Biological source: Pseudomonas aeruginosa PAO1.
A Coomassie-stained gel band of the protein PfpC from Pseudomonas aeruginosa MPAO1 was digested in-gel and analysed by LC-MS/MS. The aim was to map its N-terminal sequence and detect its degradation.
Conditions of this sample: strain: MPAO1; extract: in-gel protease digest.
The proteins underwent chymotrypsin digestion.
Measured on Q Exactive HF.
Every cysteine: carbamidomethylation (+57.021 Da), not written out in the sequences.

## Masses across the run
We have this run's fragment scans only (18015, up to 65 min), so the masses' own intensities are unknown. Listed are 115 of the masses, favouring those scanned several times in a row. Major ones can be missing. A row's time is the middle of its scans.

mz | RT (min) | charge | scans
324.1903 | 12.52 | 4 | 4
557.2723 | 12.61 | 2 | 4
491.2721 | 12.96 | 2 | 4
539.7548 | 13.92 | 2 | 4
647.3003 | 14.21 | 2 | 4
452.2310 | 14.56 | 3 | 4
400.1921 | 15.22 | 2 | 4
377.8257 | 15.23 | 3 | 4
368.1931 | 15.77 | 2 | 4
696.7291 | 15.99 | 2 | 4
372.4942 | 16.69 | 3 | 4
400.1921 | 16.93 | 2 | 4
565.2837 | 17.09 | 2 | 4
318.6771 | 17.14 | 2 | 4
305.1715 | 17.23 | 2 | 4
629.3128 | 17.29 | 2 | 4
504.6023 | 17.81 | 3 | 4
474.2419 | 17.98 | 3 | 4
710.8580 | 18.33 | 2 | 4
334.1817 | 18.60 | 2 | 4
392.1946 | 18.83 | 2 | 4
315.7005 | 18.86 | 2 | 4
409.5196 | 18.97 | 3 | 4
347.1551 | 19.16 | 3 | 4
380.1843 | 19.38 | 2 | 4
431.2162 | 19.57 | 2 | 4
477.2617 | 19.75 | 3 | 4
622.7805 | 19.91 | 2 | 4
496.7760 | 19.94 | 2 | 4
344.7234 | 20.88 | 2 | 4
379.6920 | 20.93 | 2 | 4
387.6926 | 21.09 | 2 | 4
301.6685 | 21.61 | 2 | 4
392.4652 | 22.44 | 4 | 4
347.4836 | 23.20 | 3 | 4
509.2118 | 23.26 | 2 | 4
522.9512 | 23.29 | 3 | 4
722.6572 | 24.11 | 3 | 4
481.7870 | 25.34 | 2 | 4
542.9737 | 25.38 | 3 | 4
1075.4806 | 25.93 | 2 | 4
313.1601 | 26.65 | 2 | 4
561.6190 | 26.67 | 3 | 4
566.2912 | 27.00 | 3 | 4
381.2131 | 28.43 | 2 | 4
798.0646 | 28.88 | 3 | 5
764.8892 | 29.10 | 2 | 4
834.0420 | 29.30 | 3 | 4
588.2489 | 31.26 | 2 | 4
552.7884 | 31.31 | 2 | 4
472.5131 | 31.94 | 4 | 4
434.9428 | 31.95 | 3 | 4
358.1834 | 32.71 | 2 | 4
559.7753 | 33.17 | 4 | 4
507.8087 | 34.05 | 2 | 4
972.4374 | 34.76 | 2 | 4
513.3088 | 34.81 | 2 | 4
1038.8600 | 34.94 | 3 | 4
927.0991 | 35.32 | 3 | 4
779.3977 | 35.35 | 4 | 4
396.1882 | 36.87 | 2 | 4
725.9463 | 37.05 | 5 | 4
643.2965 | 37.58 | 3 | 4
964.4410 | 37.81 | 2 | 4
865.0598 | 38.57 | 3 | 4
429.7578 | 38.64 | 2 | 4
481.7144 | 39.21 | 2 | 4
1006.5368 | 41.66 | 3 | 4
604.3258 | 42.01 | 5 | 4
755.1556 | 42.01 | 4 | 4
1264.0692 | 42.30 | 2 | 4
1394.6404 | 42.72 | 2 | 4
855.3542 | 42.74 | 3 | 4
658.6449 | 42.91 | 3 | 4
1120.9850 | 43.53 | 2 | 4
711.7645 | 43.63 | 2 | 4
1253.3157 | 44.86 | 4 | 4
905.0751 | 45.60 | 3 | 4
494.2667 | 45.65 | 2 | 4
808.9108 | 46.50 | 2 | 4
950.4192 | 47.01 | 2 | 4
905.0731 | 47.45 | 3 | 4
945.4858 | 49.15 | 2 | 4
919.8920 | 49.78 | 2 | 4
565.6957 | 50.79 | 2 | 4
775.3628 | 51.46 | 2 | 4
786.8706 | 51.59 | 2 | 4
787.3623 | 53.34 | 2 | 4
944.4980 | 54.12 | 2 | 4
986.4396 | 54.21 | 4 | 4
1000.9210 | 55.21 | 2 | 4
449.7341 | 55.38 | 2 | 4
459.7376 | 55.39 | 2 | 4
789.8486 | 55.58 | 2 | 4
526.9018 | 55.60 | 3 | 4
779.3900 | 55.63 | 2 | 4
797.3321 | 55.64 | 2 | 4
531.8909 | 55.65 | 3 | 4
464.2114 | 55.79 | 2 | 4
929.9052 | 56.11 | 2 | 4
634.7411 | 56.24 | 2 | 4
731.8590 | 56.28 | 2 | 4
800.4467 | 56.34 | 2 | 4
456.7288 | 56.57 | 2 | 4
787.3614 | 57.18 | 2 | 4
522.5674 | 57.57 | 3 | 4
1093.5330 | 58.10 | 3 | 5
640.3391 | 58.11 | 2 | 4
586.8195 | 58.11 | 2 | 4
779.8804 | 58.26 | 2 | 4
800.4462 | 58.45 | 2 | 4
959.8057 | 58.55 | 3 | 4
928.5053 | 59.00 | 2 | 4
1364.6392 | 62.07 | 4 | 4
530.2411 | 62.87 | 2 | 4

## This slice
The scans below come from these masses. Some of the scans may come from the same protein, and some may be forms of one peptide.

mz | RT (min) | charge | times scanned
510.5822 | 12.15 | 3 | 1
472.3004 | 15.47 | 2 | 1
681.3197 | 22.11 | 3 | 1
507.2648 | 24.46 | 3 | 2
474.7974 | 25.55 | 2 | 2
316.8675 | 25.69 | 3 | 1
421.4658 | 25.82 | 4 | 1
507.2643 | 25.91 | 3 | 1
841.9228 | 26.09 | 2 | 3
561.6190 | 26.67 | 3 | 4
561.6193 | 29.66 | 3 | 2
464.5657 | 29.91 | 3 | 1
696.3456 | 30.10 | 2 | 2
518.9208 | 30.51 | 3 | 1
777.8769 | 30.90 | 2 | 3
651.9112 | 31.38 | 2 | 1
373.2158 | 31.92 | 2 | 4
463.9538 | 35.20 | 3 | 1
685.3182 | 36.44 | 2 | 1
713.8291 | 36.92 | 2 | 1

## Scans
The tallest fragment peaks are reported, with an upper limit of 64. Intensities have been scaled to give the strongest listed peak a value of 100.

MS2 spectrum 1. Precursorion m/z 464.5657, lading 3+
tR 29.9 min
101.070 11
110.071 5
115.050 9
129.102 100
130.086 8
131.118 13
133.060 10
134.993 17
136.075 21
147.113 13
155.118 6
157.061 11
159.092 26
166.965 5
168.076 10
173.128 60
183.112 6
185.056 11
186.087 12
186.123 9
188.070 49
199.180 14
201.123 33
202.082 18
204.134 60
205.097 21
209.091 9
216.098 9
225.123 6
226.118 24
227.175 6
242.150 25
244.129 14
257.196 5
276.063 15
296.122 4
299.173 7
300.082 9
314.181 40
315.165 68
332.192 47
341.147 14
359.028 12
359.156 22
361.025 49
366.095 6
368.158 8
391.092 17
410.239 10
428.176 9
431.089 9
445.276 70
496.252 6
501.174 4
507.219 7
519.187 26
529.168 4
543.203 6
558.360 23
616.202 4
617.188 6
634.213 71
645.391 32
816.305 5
Explained peaks: immonium Q = 101.07; y1-H2O = 129.10; y1-NH3 = 130.09; y1 = 147.11; int(LS-CO) = 173.13; int(LS-H2O) = 183.11; int(QG) = 186.09; y2-H2O = 186.12; int(II-CO) = 199.18; int(LS) = 201.12; y2 = 204.13; b2-H2O = 226.12; int(II) = 227.18; int(IQ) = 242.15; b2 = 244.13; int(DC) = 276.06; int(IQG) = 299.17; y3-H2O = 314.18; y3-NH3 = 315.17; y3 = 332.19; b3-H2O = 341.15; b3 = 359.16; int(DCD) = 391.09; y4 = 445.28; b4-H2O = 501.17; b4 = 519.19; y5 = 558.36; b5-H2O = 616.20; b5-NH3 = 617.19; b5 = 634.21; y6 = 645.39
Best match: DKDCDLSIIQGK (near certain, 99%)
From: Ketol-acid reductoisomerase (NADP(+)) (ilvC, Q9HVA2)

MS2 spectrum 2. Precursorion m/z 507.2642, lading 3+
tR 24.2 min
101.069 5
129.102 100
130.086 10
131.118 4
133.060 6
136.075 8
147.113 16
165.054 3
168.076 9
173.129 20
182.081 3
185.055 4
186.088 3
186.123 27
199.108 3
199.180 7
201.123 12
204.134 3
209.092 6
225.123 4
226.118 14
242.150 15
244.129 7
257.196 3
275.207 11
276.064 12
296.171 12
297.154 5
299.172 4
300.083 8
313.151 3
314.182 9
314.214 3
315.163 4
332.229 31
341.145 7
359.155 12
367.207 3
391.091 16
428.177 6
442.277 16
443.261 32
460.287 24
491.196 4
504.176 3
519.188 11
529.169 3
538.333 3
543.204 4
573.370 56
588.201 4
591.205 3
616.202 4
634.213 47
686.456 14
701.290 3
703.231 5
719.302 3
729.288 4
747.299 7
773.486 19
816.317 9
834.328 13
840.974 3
Relative to scan 1, this peptide measures about 128.10 Da heavier. Shared peaks include that scan's b2, b3, b4, b5 and y1. Shifted by that mass: that scan's y2 to 332.23 (y3 here), y3 to 460.29 (y4 here), y4 to 573.37 (y5 here), y5 to 686.46 (y6 here), y6 to 773.49 (y7 here).
Explained peaks: y1-H2O = 129.10; y1-NH3 = 130.09; y1 = 147.11; int(LS-CO) = 173.13; int(QG) = 186.09; int(GK) = 186.12; int(LS) = 201.12; b2-H2O = 226.12; int(IQ) = 242.15; b2 = 244.13; y2-H2O = 257.20; y2 = 275.21; int(DC) = 276.06; int(IQG) = 299.17; int(QGK) = 314.18; y3 = 332.23; b3-H2O = 341.15; b3 = 359.16; int(DCD) = 391.09; y4-H2O = 442.28; y4-NH3 = 443.26; y4 = 460.29; int(DCDL) = 504.18; b4 = 519.19; y5 = 573.37; b5-H2O = 616.20; b5 = 634.21; y6 = 686.46; a6 = 719.30; b6-H2O = 729.29; b6 = 747.30; y7 = 773.49; b7-H2O = 816.32; b7 = 834.33
Best match: DKDCDLSIIQGKK (near certain, 99%)
From: Ketol-acid reductoisomerase (NADP(+)) (ilvC, Q9HVA2)

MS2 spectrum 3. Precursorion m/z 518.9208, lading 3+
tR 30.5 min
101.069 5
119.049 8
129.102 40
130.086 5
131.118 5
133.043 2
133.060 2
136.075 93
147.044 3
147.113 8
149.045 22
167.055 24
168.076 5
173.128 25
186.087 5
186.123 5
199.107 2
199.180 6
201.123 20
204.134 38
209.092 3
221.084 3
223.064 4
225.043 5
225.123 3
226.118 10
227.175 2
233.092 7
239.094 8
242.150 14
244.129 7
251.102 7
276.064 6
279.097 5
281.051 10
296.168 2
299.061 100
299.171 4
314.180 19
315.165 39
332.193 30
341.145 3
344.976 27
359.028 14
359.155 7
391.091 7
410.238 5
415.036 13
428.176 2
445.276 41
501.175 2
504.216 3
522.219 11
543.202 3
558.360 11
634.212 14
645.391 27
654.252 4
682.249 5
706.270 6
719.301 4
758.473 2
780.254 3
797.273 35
Compared with scan 1, this peptide measures about 163.07 Da heavier. The peaks in common include scan 1's y1, y2, y3, y4, y5 and y6. Moved by the same mass: scan 1's b3 to 522.22 (b4 here), b4 to 682.25 (b5 here), b5 to 797.27 (b6 here).
Explained peaks: y1-H2O = 129.10; y1-NH3 = 130.09; immonium C(cam) = 133.04; immonium Y = 136.08; y1 = 147.11; int(LS-CO) = 173.13; int(QG) = 186.09; y2-H2O = 186.12; int(II-CO) = 199.18; int(LS) = 201.12; y2 = 204.13; int(II) = 227.18; int(IQ) = 242.15; int(DK) = 244.13; a2 = 251.10; int(DC) = 276.06; b2 = 279.10; int(IQG) = 299.17; y3-H2O = 314.18; y3-NH3 = 315.17; y3 = 332.19; int(DKD) = 359.16; int(DCD) = 391.09; y4 = 445.28; b4 = 522.22; y5 = 558.36; y6 = 645.39; a5 = 654.25; b5 = 682.25; y7 = 758.47; b6-NH3 = 780.25; b6 = 797.27
Best match: YDKDCDLSIIQGK (near certain, 99%)
From: Ketol-acid reductoisomerase (NADP(+)) (ilvC, Q9HVA2)

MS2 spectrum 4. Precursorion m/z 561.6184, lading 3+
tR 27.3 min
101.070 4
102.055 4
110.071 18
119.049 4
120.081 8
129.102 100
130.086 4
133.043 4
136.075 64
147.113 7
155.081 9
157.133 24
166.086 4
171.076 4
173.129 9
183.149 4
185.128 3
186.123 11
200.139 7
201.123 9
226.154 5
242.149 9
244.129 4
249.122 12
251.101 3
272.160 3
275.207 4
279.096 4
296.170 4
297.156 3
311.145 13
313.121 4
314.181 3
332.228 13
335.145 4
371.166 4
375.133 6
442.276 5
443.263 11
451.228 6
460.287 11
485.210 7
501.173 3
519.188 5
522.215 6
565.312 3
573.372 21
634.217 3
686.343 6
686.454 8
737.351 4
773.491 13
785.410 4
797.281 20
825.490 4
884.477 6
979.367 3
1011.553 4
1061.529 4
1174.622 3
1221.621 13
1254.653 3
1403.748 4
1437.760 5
Relative to scan 3, the neutral mass is about 128.09 Da heavier. The peaks in common include that scan's b2, b4, b6 and y1. Moved by the same mass: scan 3's y2 to 332.23 (y3 here), y3 to 460.29 (y4 here), y4 to 573.37 (y5 here), y5 to 686.45 (y6 here), y6 to 773.49 (y7 here).
Explained peaks: immonium Q = 101.07; y1-H2O = 129.10; y1-NH3 = 130.09; immonium C(cam) = 133.04; immonium Y = 136.08; y1 = 147.11; a2 = 251.10; y2 = 275.21; b2 = 279.10; int(QGK) = 314.18; y3 = 332.23; y4-H2O = 442.28; y4-NH3 = 443.26; y4 = 460.29; int(DKDC) = 519.19; b4 = 522.22; y5 = 573.37; y6 = 686.45; y7 = 773.49; b6 = 797.28; b8-H2O = 979.37
Best match: YDKDCDLSIIQGKK (near certain, 99%)
From: Ketol-acid reductoisomerase (NADP(+)) (ilvC, Q9HVA2)

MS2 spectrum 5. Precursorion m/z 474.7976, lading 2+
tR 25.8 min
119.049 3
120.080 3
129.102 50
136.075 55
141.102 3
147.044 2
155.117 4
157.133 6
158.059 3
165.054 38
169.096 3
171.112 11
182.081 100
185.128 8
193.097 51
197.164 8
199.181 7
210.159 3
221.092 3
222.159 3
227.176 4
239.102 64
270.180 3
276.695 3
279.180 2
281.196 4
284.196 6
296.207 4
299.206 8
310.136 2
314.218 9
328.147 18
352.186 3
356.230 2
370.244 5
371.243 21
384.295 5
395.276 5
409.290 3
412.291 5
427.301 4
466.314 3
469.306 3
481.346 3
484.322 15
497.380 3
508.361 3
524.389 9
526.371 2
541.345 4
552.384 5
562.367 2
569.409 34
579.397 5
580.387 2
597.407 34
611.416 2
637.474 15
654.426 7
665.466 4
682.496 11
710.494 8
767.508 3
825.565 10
Explained peaks: immonium Y = 136.08; int(AI-CO) = 157.13; b2-NH3 = 169.10; int(VA) = 171.11; y1 = 182.08; int(AI) = 185.13; int(II-CO) = 199.18; y2-H2O = 221.09; int(II) = 227.18; y2 = 239.10; int(VAI) = 284.20; b3-H2O = 296.21; b6^2 = 299.21; b3 = 314.22; y3 = 352.19; b4-H2O = 395.28; int(KVAI) = 412.29; int(KKVA) = 427.30; b5-H2O = 466.31; b5 = 484.32; a6 = 569.41; b6-H2O = 579.40; b6-NH3 = 580.39; b6 = 597.41; a7 = 682.50; b7 = 710.49; b8 = 767.51
Best match: GKKVAIIGY (near certain, 99%)
From: Ketol-acid reductoisomerase (NADP(+)) (ilvC, Q9HVA2)

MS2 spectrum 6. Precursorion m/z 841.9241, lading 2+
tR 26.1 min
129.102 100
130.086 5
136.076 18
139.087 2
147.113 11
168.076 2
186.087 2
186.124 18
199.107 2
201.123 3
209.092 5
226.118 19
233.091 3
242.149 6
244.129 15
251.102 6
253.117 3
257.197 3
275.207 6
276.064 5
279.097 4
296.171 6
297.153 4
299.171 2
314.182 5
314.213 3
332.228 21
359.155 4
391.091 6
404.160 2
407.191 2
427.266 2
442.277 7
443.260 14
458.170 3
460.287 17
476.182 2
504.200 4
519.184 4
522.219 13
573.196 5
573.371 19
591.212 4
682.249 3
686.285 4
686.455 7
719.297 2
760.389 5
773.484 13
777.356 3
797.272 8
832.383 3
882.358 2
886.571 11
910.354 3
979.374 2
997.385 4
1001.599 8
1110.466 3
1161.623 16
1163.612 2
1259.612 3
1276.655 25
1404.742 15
Same neutral mass as scan 4, at another charge. Shared peaks include scan 4's b6, y1, y2, y3, y4, y5, y6 and y7.
Explained peaks: y1-H2O = 129.10; y1-NH3 = 130.09; immonium Y = 136.08; y1 = 147.11; int(QG) = 186.09; int(GK) = 186.12; int(LS) = 201.12; int(IQ) = 242.15; int(DK) = 244.13; a2 = 251.10; y2-H2O = 257.20; y2 = 275.21; int(DC) = 276.06; b2 = 279.10; int(IQG) = 299.17; int(QGK) = 314.18; y3 = 332.23; int(DKD) = 359.16; int(DCD) = 391.09; int(KDC) = 404.16; b3 = 407.19; int(IQGK) = 427.27; y4-H2O = 442.28; y4-NH3 = 443.26; y4 = 460.29; int(CDLS) = 476.18; int(DKDC) = 519.18; b4 = 522.22; y5 = 573.37; b5 = 682.25; y6 = 686.46; y13^2 = 760.39; y7 = 773.48; b6 = 797.27; a7 = 882.36; y8 = 886.57; b7 = 910.35; b8-H2O = 979.37; b8 = 997.39; y9 = 1001.60; b9 = 1110.47; y10 = 1161.62; y11 = 1276.66; y12 = 1404.74
Best match: YDKDCDLSIIQGKK (near certain, 99%)
From: Ketol-acid reductoisomerase (NADP(+)) (ilvC, Q9HVA2)

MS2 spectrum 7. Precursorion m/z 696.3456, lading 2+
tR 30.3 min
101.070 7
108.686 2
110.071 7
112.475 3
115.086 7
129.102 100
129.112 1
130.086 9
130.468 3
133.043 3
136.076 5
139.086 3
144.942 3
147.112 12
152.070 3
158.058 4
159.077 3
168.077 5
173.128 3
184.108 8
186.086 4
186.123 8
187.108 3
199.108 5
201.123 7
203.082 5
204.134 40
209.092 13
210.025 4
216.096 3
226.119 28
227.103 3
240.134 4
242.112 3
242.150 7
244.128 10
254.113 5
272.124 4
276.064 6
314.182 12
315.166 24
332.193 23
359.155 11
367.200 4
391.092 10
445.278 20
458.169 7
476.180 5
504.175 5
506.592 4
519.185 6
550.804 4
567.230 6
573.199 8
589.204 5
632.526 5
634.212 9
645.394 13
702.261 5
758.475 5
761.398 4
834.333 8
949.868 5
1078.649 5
Same neutral mass as scan 1, at another charge and at about the same time. Recurring here: scan 1's b3, b4, b5, y1, y2, y3, y4 and y6.
Explained peaks: immonium Q = 101.07; y1-H2O = 129.10; y1-NH3 = 130.09; immonium C(cam) = 133.04; y1 = 147.11; y2-H2O = 186.12; y2-NH3 = 187.11; y2 = 204.13; b2-H2O = 226.12; b2-NH3 = 227.10; b2 = 244.13; y3-H2O = 314.18; y3-NH3 = 315.17; y3 = 332.19; b3 = 359.16; int(DCD) = 391.09; y4 = 445.28; int(CDLS) = 476.18; int(DCDL) = 504.18; b4 = 519.19; b5 = 634.21; y6 = 645.39; y7 = 758.48; b7 = 834.33
Best match: DKDCDLSIIQGK (near certain, 99%)
From: Ketol-acid reductoisomerase (NADP(+)) (ilvC, Q9HVA2)

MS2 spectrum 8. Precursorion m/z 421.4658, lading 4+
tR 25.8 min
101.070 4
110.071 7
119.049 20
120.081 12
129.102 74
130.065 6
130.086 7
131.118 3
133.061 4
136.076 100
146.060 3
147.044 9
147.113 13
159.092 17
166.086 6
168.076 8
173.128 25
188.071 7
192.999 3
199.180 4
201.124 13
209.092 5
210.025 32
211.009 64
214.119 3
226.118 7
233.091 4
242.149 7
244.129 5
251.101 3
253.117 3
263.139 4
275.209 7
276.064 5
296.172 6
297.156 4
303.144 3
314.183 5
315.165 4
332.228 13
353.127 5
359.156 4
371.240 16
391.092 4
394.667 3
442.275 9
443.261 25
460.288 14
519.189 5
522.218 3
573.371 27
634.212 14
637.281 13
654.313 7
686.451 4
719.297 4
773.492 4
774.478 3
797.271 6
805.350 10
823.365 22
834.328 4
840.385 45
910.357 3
The same neutral mass as scan 6, in a different charge state and at about the same time. Shared peaks include that scan's b7, y1, y2, y3, y4, y5, y6 and y7.
Explained peaks: immonium Q = 101.07; y1-H2O = 129.10; y1-NH3 = 130.09; immonium Y = 136.08; y1 = 147.11; a2 = 251.10; y2 = 275.21; int(QGK) = 314.18; y3 = 332.23; int(DKD) = 359.16; int(DCD) = 391.09; y4-H2O = 442.28; y4-NH3 = 443.26; y4 = 460.29; int(DKDC) = 519.19; b4 = 522.22; y5 = 573.37; y6 = 686.45; y7 = 773.49; b6 = 797.27; b7 = 910.36
Best match: YDKDCDLSIIQGKK (near certain, 99%)
From: Ketol-acid reductoisomerase (NADP(+)) (ilvC, Q9HVA2)

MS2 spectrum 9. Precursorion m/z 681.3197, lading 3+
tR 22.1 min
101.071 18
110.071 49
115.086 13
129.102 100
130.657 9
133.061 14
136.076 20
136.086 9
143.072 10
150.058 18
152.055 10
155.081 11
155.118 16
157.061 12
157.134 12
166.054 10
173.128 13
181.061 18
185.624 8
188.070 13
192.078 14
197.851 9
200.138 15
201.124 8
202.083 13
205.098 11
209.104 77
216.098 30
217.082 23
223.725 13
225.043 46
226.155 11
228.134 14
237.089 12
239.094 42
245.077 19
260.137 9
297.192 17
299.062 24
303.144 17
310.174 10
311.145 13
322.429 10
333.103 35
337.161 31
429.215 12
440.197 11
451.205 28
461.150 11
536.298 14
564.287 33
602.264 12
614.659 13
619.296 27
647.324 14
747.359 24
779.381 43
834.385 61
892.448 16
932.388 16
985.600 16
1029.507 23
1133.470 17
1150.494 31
Explained peaks: immonium Q = 101.07; immonium H = 110.07; y1 = 150.06; b2 = 209.10; b3 = 337.16; b4 = 451.21; b5 = 564.29; y5-NH3 = 602.26; y5 = 619.30; b6-H2O = 647.32; y6 = 747.36; b7 = 779.38; y7 = 834.39; b8 = 892.45; y8-NH3 = 932.39; y10-NH3 = 1133.47; y10 = 1150.49
Best match: AHQNITNINSDSQGRQQM (near certain, 99%)
From: Outer membrane porin F (oprF, P13794)

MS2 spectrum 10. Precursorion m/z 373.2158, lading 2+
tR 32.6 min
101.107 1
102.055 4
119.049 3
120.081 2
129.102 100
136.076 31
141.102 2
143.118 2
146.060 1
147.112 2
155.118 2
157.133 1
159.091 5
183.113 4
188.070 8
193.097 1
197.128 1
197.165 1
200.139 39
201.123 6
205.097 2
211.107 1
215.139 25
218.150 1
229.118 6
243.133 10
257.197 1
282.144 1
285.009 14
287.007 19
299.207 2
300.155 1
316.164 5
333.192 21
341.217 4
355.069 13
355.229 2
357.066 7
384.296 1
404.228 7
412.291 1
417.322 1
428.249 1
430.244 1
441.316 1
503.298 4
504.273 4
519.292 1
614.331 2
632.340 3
Explained peaks: a2 = 157.13; immonium W = 159.09; y1 = 205.10; b4 = 355.23; y4 = 504.27; y6-H2O = 614.33; y6 = 632.34
Best match: LAGIVSW (toss-up, 45%) / anything else (toss-up, 55%)
From: Chymotrypsinogen B (P00767, Bos taurus), a common contaminant, if the peptide is right

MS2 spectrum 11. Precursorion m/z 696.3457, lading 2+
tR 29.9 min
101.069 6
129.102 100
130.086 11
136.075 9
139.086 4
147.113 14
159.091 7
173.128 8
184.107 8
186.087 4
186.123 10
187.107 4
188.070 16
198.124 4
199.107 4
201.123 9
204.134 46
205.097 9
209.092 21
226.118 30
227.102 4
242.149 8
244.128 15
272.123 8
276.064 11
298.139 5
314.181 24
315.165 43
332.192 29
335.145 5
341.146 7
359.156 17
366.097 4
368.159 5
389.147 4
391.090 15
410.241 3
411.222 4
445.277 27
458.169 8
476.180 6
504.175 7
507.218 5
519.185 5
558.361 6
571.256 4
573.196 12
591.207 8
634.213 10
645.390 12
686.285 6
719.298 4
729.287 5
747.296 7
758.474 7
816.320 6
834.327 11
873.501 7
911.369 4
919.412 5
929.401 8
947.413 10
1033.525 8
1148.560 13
The same precursor as scan 7 and at about the same time. The peaks in common include scan 7's b5, b7, y1, y2, y3, y4, y6 and y7.
Explained peaks: y1-H2O = 129.10; y1-NH3 = 130.09; y1 = 147.11; int(LS-CO) = 173.13; int(QG) = 186.09; y2-H2O = 186.12; y2-NH3 = 187.11; int(LS) = 201.12; y2 = 204.13; b2-H2O = 226.12; b2-NH3 = 227.10; int(IQ) = 242.15; b2 = 244.13; int(DC) = 276.06; y3-H2O = 314.18; y3-NH3 = 315.17; y3 = 332.19; b3-H2O = 341.15; b3 = 359.16; int(CDL) = 389.15; int(DCD) = 391.09; y4 = 445.28; int(CDLS) = 476.18; int(DCDL) = 504.18; b4 = 519.19; y5 = 558.36; b5 = 634.21; y6 = 645.39; a6 = 719.30; b6-H2O = 729.29; b6 = 747.30; y7 = 758.47; b7-H2O = 816.32; b7 = 834.33; y8 = 873.50; a8 = 919.41; b8-H2O = 929.40; b8 = 947.41; y9 = 1033.53; y10 = 1148.56
Best match: DKDCDLSIIQGK (near certain, 99%)
From: Ketol-acid reductoisomerase (NADP(+)) (ilvC, Q9HVA2)

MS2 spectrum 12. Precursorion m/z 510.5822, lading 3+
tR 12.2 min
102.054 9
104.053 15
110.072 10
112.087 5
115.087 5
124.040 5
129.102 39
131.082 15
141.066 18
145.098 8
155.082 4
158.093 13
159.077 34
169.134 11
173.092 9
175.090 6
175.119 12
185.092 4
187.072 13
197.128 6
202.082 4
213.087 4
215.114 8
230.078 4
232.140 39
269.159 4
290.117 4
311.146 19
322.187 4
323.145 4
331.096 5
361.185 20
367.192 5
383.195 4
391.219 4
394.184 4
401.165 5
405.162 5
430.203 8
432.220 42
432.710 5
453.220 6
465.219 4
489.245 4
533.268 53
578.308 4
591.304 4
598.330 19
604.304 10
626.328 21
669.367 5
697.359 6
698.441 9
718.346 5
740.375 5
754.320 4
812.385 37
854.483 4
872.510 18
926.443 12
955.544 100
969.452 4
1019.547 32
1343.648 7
Explained peaks: immonium E = 102.05; immonium R-NH3 = 112.09; int(AT-CO) = 145.10; int(AT-H2O) = 155.08; y1-NH3 = 158.09; a2 = 159.08; int(PV-CO) = 169.13; int(AT) = 173.09; y1 = 175.12; b2 = 187.07; int(PV) = 197.13; int(DN-CO) = 202.08; y2-NH3 = 215.11; int(DN) = 230.08; y2 = 232.14; y3 = 361.19; int(PVAD) = 383.20; b4 = 430.20; y4 = 432.22; y5 = 533.27; a6 = 598.33; y6 = 604.30; b6 = 626.33; a7 = 669.37; b7 = 697.36; y7 = 718.35; b8 = 812.39; b9 = 926.44
Best match: GESRPVADNATAEGR (near certain, 99%)
From: Outer membrane porin F (oprF, P13794)

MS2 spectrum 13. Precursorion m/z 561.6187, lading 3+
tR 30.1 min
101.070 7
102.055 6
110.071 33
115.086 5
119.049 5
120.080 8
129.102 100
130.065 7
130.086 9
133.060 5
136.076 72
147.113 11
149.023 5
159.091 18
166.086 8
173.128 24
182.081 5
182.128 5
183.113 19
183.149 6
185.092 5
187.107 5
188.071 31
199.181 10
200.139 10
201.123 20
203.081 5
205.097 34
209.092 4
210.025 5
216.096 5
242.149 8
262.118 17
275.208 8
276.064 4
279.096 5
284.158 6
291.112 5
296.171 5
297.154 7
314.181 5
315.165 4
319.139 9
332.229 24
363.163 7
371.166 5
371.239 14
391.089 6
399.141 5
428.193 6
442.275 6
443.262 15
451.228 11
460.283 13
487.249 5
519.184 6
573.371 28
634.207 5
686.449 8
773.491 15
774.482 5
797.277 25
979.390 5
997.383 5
Same neutral mass as scan 8, in a different charge state, but 4 min later. Recurring here: scan 8's b6, y1, y2, y3, y4, y5, y6 and y7.
Explained peaks: immonium Q = 101.07; y1-H2O = 129.10; y1-NH3 = 130.09; immonium Y = 136.08; y1 = 147.11; y2 = 275.21; b2 = 279.10; int(QGK) = 314.18; y3 = 332.23; int(DCD) = 391.09; b6^2 = 399.14; y4-H2O = 442.28; y4-NH3 = 443.26; y4 = 460.28; int(DKDC) = 519.18; y5 = 573.37; y6 = 686.45; y7 = 773.49; b6 = 797.28; b8-H2O = 979.39; b8 = 997.38
Best match: YDKDCDLSIIQGKK (near certain, 99%)
From: Ketol-acid reductoisomerase (NADP(+)) (ilvC, Q9HVA2)

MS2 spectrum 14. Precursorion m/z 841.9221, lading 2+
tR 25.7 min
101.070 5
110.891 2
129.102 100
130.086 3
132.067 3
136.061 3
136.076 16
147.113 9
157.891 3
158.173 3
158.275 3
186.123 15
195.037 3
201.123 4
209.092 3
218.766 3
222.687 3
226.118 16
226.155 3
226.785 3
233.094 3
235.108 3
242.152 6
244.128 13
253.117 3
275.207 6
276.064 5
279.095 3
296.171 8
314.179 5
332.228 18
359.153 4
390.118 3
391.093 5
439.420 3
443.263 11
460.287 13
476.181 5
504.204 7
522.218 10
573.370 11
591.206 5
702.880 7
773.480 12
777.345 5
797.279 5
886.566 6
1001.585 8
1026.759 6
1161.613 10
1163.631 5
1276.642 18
The same neutral mass as scan 4, at another charge, but 2 min earlier. Recurring here: that scan's b4, b6, y1, y2, y3, y4, y5 and y7.
Explained peaks: immonium Q = 101.07; y1-H2O = 129.10; y1-NH3 = 130.09; immonium Y = 136.08; y1 = 147.11; int(GK) = 186.12; int(LS) = 201.12; int(DK) = 244.13; y2 = 275.21; int(DC) = 276.06; b2 = 279.10; int(QGK) = 314.18; y3 = 332.23; int(DKD) = 359.15; int(DCD) = 391.09; y4-NH3 = 443.26; y4 = 460.29; int(CDLS) = 476.18; b4-H2O = 504.20; b4 = 522.22; y5 = 573.37; y12^2 = 702.88; y7 = 773.48; b6 = 797.28; y8 = 886.57; y9 = 1001.59; y10 = 1161.61; y11 = 1276.64
Best match: YDKDCDLSIIQGKK (near certain, 99%)
From: Ketol-acid reductoisomerase (NADP(+)) (ilvC, Q9HVA2)

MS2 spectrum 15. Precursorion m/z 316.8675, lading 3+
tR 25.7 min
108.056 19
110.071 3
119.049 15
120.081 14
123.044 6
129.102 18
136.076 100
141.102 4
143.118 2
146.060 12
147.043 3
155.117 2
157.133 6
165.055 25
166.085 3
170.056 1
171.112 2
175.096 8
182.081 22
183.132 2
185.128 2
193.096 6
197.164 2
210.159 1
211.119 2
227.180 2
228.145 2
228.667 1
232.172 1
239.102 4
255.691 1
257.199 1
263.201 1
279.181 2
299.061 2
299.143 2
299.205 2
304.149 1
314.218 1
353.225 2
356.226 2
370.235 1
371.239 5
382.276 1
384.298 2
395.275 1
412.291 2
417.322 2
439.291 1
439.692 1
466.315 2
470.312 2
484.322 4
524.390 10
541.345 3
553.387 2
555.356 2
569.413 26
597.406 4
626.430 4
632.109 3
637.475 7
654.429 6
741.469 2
The same neutral mass as scan 5, in a different charge state and at about the same time. Recurring here: scan 5's b3, b5, b6, b6^2, y1 and y2.
Explained peaks: immonium Y = 136.08; y1 = 182.08; y2 = 239.10; b6^2 = 299.21; b3 = 314.22; b4-H2O = 395.28; int(KVAI) = 412.29; b5-H2O = 466.32; b5 = 484.32; a6 = 569.41; b6 = 597.41
Best match: GKKVAIIGY (very likely, 90%)
From: Ketol-acid reductoisomerase (NADP(+)) (ilvC, Q9HVA2)

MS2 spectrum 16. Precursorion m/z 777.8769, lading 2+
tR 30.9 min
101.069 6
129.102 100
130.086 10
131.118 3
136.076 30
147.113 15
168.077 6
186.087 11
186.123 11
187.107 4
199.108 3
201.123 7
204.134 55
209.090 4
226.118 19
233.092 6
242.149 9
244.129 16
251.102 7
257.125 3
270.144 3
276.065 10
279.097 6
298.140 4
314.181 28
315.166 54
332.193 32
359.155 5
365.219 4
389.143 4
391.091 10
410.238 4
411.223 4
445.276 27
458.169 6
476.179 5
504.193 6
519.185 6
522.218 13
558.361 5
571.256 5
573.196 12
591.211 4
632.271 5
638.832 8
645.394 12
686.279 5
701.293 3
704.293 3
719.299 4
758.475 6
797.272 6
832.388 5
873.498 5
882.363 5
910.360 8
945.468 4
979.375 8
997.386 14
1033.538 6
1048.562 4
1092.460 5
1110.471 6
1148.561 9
Same neutral mass as scan 3, at another charge and at about the same time. The peaks in common include scan 3's b6, y1, y2, y3, y4, y5, y6 and y7.
Explained peaks: y1-H2O = 129.10; y1-NH3 = 130.09; immonium Y = 136.08; y1 = 147.11; int(QG) = 186.09; y2-H2O = 186.12; y2-NH3 = 187.11; int(LS) = 201.12; y2 = 204.13; int(IQ) = 242.15; int(DK) = 244.13; a2 = 251.10; int(DC) = 276.07; b2 = 279.10; y3-H2O = 314.18; y3-NH3 = 315.17; y3 = 332.19; int(DKD) = 359.16; int(DCD) = 391.09; y4 = 445.28; int(CDLS) = 476.18; int(DKDC) = 519.19; b4 = 522.22; y5 = 558.36; y11^2 = 638.83; y6 = 645.39; y7 = 758.48; b6 = 797.27; y8 = 873.50; a7 = 882.36; b7 = 910.36; b8-H2O = 979.38; b8 = 997.39; y9 = 1033.54; b9-H2O = 1092.46; b9 = 1110.47; y10 = 1148.56
Best match: YDKDCDLSIIQGK (near certain, 99%)
From: Ketol-acid reductoisomerase (NADP(+)) (ilvC, Q9HVA2)

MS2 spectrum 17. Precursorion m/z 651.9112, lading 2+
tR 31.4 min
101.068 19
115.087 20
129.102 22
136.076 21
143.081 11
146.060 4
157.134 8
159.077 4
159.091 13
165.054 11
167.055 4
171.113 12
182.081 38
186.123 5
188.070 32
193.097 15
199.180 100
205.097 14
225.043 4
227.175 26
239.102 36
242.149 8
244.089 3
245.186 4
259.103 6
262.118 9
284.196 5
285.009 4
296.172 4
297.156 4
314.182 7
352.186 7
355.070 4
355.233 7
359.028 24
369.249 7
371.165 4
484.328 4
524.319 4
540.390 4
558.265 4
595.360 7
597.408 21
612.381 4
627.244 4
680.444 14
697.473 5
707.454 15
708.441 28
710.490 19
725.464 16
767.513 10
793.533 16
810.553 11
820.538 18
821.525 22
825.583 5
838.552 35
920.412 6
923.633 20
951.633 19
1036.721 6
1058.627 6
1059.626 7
Relative to scan 15, the neutral mass is about 354.23 Da heavier. Recurring here: that scan's y1 and y2. Moved by the same mass: scan 15's b5 to 838.55 (b8 here), b6 to 951.63 (b9 here).
Explained peaks: immonium Y = 136.08; int(VA) = 171.11; y1 = 182.08; int(GK) = 186.12; a2 = 199.18; b2 = 227.18; y2 = 239.10; int(IQ) = 242.15; int(VAI) = 284.20; int(QGK) = 314.18; y3 = 352.19; b3 = 355.23; b7 = 767.51; a8 = 810.55; b8-H2O = 820.54; b8-NH3 = 821.53; b8 = 838.55; a9 = 923.63; b9 = 951.63; y10-NH3 = 1059.63
Best match: IIQGKKVAIIGY (near certain, 99%)
From: Ketol-acid reductoisomerase (NADP(+)) (ilvC, Q9HVA2)

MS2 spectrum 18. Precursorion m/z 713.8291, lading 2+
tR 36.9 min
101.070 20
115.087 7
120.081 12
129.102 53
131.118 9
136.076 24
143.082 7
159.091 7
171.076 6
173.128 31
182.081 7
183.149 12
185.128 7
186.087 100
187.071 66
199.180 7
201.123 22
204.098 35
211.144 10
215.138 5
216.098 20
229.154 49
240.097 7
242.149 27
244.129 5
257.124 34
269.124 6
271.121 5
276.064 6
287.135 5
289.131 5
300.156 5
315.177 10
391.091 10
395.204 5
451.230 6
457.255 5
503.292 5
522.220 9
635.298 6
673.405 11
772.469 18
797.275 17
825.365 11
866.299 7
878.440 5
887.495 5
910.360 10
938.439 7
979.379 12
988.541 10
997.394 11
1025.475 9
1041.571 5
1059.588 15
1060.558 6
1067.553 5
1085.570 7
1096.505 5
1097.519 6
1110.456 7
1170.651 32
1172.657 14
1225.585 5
Against scan 16, this peptide measures about 128.10 Da lighter. Recurring here: scan 16's b4, b6, b7 and b8. Shifted by that mass: scan 16's y3 to 204.10 (y2 here).
Explained peaks: immonium Q = 101.07; immonium Y = 136.08; y2-H2O = 186.09; y2-NH3 = 187.07; y2 = 204.10; y3-NH3 = 300.16; int(DCD) = 391.09; b4 = 522.22; b6 = 797.28; b7 = 910.36; b8-H2O = 979.38; b8 = 997.39
Best match: YDKDCDLSIIQG (near certain, 99%)
From: Ketol-acid reductoisomerase (NADP(+)) (ilvC, Q9HVA2)

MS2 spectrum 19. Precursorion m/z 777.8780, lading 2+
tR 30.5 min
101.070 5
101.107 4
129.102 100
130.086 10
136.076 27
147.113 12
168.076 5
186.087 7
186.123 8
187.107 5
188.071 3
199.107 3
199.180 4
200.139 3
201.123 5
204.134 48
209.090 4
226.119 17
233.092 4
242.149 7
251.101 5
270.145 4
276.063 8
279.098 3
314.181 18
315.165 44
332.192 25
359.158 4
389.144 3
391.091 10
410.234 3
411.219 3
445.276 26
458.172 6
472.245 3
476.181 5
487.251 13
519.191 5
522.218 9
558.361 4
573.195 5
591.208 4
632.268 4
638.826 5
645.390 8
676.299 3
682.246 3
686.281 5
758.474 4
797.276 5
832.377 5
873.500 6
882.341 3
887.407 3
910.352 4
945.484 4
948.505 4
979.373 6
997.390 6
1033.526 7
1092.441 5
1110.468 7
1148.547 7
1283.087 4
Same neutral mass as scan 3, at another charge and at about the same time. Shared peaks include scan 3's b6, y1, y2, y3, y4, y5, y6 and y7.
Explained peaks: immonium Q = 101.07; immonium K = 101.11; y1-H2O = 129.10; y1-NH3 = 130.09; immonium Y = 136.08; y1 = 147.11; int(QG) = 186.09; y2-H2O = 186.12; y2-NH3 = 187.11; int(LS) = 201.12; y2 = 204.13; int(IQ) = 242.15; a2 = 251.10; int(DC) = 276.06; b2 = 279.10; y3-H2O = 314.18; y3-NH3 = 315.17; y3 = 332.19; int(DKD) = 359.16; int(DCD) = 391.09; y4 = 445.28; int(CDLS) = 476.18; b4 = 522.22; y5 = 558.36; y11^2 = 638.83; y6 = 645.39; b5 = 682.25; y7 = 758.47; b6 = 797.28; y8 = 873.50; b7 = 910.35; b8-H2O = 979.37; b8 = 997.39; y9 = 1033.53; b9 = 1110.47; y10 = 1148.55
Best match: YDKDCDLSIIQGK (near certain, 99%)
From: Ketol-acid reductoisomerase (NADP(+)) (ilvC, Q9HVA2)

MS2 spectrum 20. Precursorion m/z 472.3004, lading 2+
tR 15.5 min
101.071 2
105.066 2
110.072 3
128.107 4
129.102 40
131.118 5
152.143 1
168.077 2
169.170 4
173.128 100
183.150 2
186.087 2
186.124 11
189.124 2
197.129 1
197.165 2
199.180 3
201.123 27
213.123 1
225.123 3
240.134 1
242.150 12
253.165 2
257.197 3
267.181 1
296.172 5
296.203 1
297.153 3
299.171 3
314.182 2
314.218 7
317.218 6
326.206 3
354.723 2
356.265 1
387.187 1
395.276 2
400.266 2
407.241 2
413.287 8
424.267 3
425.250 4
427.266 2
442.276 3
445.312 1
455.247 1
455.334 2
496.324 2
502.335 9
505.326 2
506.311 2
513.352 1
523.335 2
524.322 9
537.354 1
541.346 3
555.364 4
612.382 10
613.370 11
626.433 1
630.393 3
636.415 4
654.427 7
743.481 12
Explained peaks: immonium Q = 101.07; a2 = 173.13; int(QG) = 186.09; int(GK) = 186.12; y2 = 189.12; b2 = 201.12; int(IQ) = 242.15; int(KK) = 257.20; int(IQG) = 299.17; int(QGK) = 314.18; int(GKK) = 314.22; y3 = 317.22; int(KKV) = 356.27; int(GKKV) = 413.29; int(IQGK) = 427.27; int(QGKK) = 442.28; y4 = 445.31; y5 = 502.34; y6-NH3 = 613.37; y6 = 630.39; y7 = 743.48
Best match: SIIQGKKVA (near certain, 99%)
From: Ketol-acid reductoisomerase (NADP(+)) (ilvC, Q9HVA2)

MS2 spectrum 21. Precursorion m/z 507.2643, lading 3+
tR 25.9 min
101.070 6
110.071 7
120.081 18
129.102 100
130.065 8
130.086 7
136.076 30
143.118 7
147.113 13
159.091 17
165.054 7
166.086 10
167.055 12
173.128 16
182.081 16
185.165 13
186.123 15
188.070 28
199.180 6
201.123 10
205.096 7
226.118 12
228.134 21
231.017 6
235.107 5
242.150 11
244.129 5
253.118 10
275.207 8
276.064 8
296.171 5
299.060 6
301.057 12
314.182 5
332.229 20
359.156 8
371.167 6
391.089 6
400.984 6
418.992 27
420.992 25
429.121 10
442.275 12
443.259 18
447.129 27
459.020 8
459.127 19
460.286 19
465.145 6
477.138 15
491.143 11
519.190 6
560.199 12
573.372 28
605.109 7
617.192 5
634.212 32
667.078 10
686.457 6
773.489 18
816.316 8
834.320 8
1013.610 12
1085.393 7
The same precursor as scan 2, but 2 min later. Shared peaks include that scan's b5, y1, y2, y3, y4, y5, y6 and y7.
Explained peaks: immonium Q = 101.07; y1-H2O = 129.10; y1-NH3 = 130.09; y1 = 147.11; b2-H2O = 226.12; b2 = 244.13; y2 = 275.21; int(QGK) = 314.18; y3 = 332.23; b3 = 359.16; int(DCD) = 391.09; y4-H2O = 442.28; y4-NH3 = 443.26; y4 = 460.29; b4 = 519.19; y5 = 573.37; b5-NH3 = 617.19; b5 = 634.21; y6 = 686.46; y7 = 773.49; b7-H2O = 816.32
Best match: DKDCDLSIIQGKK (near certain, 99%)
From: Ketol-acid reductoisomerase (NADP(+)) (ilvC, Q9HVA2)

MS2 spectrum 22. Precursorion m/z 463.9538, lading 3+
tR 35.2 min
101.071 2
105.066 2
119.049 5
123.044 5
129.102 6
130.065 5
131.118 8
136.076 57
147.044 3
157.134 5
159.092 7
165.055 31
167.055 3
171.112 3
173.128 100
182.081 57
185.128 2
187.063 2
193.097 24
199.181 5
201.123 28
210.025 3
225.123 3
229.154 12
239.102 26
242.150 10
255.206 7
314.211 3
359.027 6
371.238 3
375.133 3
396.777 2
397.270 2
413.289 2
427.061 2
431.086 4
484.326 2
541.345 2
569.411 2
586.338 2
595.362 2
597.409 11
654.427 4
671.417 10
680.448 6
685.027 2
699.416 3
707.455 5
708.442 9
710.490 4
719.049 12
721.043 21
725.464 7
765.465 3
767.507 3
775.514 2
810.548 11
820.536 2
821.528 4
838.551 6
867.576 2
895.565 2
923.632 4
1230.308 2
Explained peaks: immonium Q = 101.07; immonium Y = 136.08; int(AI-CO) = 157.13; int(VA) = 171.11; a2 = 173.13; y1 = 182.08; int(AI) = 185.13; b2 = 201.12; y2 = 239.10; int(IQ) = 242.15; int(GKKV) = 413.29; y11^2 = 595.36
Best match: SIIQGKKVAIIGY (likely, 65%) / anything else (long shot, 35%)
From: Ketol-acid reductoisomerase (NADP(+)) (ilvC, Q9HVA2), if the peptide is right

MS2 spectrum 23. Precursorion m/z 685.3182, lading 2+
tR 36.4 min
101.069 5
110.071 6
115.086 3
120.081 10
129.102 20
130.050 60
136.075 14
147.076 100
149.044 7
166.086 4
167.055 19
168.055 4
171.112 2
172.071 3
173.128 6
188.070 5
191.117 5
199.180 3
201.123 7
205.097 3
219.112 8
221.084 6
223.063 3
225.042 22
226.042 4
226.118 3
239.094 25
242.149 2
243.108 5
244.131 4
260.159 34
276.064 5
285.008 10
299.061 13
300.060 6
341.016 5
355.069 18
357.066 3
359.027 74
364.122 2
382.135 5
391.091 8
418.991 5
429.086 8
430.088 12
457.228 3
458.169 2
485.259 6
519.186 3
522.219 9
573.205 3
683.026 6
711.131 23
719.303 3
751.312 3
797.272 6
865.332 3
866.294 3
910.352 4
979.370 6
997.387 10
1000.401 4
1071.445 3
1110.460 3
Compared with scan 18, the neutral mass is about 57.02 Da lighter. Shared peaks include that scan's b4, b6, b7 and b8. Shifted by that mass: scan 18's y2 to 147.08 (y1 here).
Explained peaks: immonium Q = 101.07; y1-NH3 = 130.05; immonium Y = 136.08; y1 = 147.08; y2-H2O = 242.15; y2 = 260.16; int(DCD) = 391.09; int(DKDC) = 519.19; b4 = 522.22; b6 = 797.27; b7 = 910.35; b8-H2O = 979.37; b8 = 997.39; b9 = 1110.46
Best match: YDKDCDLSIIQ (near certain, 99%)
From: Ketol-acid reductoisomerase (NADP(+)) (ilvC, Q9HVA2)

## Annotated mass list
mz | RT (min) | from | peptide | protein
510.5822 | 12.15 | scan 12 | GESRPVADNATAEGR | oprF
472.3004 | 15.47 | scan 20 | SIIQGKKVA | ilvC
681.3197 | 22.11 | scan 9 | AHQNITNINSDSQGRQQM | oprF
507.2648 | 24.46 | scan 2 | DKDCDLSIIQGKK | ilvC
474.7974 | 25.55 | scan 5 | GKKVAIIGY | ilvC
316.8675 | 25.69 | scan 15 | GKKVAIIGY | ilvC
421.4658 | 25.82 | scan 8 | YDKDCDLSIIQGKK | ilvC
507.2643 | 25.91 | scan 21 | DKDCDLSIIQGKK | ilvC
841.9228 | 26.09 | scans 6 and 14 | YDKDCDLSIIQGKK | ilvC
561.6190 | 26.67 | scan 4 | YDKDCDLSIIQGKK | ilvC
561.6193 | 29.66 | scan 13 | YDKDCDLSIIQGKK | ilvC
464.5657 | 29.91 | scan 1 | DKDCDLSIIQGK | ilvC
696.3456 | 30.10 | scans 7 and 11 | DKDCDLSIIQGK | ilvC
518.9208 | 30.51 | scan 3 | YDKDCDLSIIQGK | ilvC
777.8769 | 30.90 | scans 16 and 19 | YDKDCDLSIIQGK | ilvC
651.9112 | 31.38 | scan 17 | IIQGKKVAIIGY | ilvC
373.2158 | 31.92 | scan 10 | LAGIVSW (only a guess) | Chymotrypsinogen B (P00767) of Bos taurus, a contaminant, if the peptide is right
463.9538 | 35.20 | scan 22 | SIIQGKKVAIIGY (uncertain) | ilvC, if the peptide is right
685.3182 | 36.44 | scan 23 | YDKDCDLSIIQ | ilvC
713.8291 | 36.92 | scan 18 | YDKDCDLSIIQG | ilvC

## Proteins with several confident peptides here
- Scans 1, 2, 3, 4, 5, 6, 7, 8, 11, 13, 14, 15, 16, 17, 18, 19, 20, 21 and 23: 9 peptides of Ketol-acid reductoisomerase (NADP(+)) (ilvC, Q9HVA2). These scans cover residues 5-24 of its 338 residues. Scan 22 may belong here too.
- Scans 9 and 12: 2 peptides of Outer membrane porin F (oprF, P13794). These scans cover residues 117-134 and 321-335 of its 350 residues.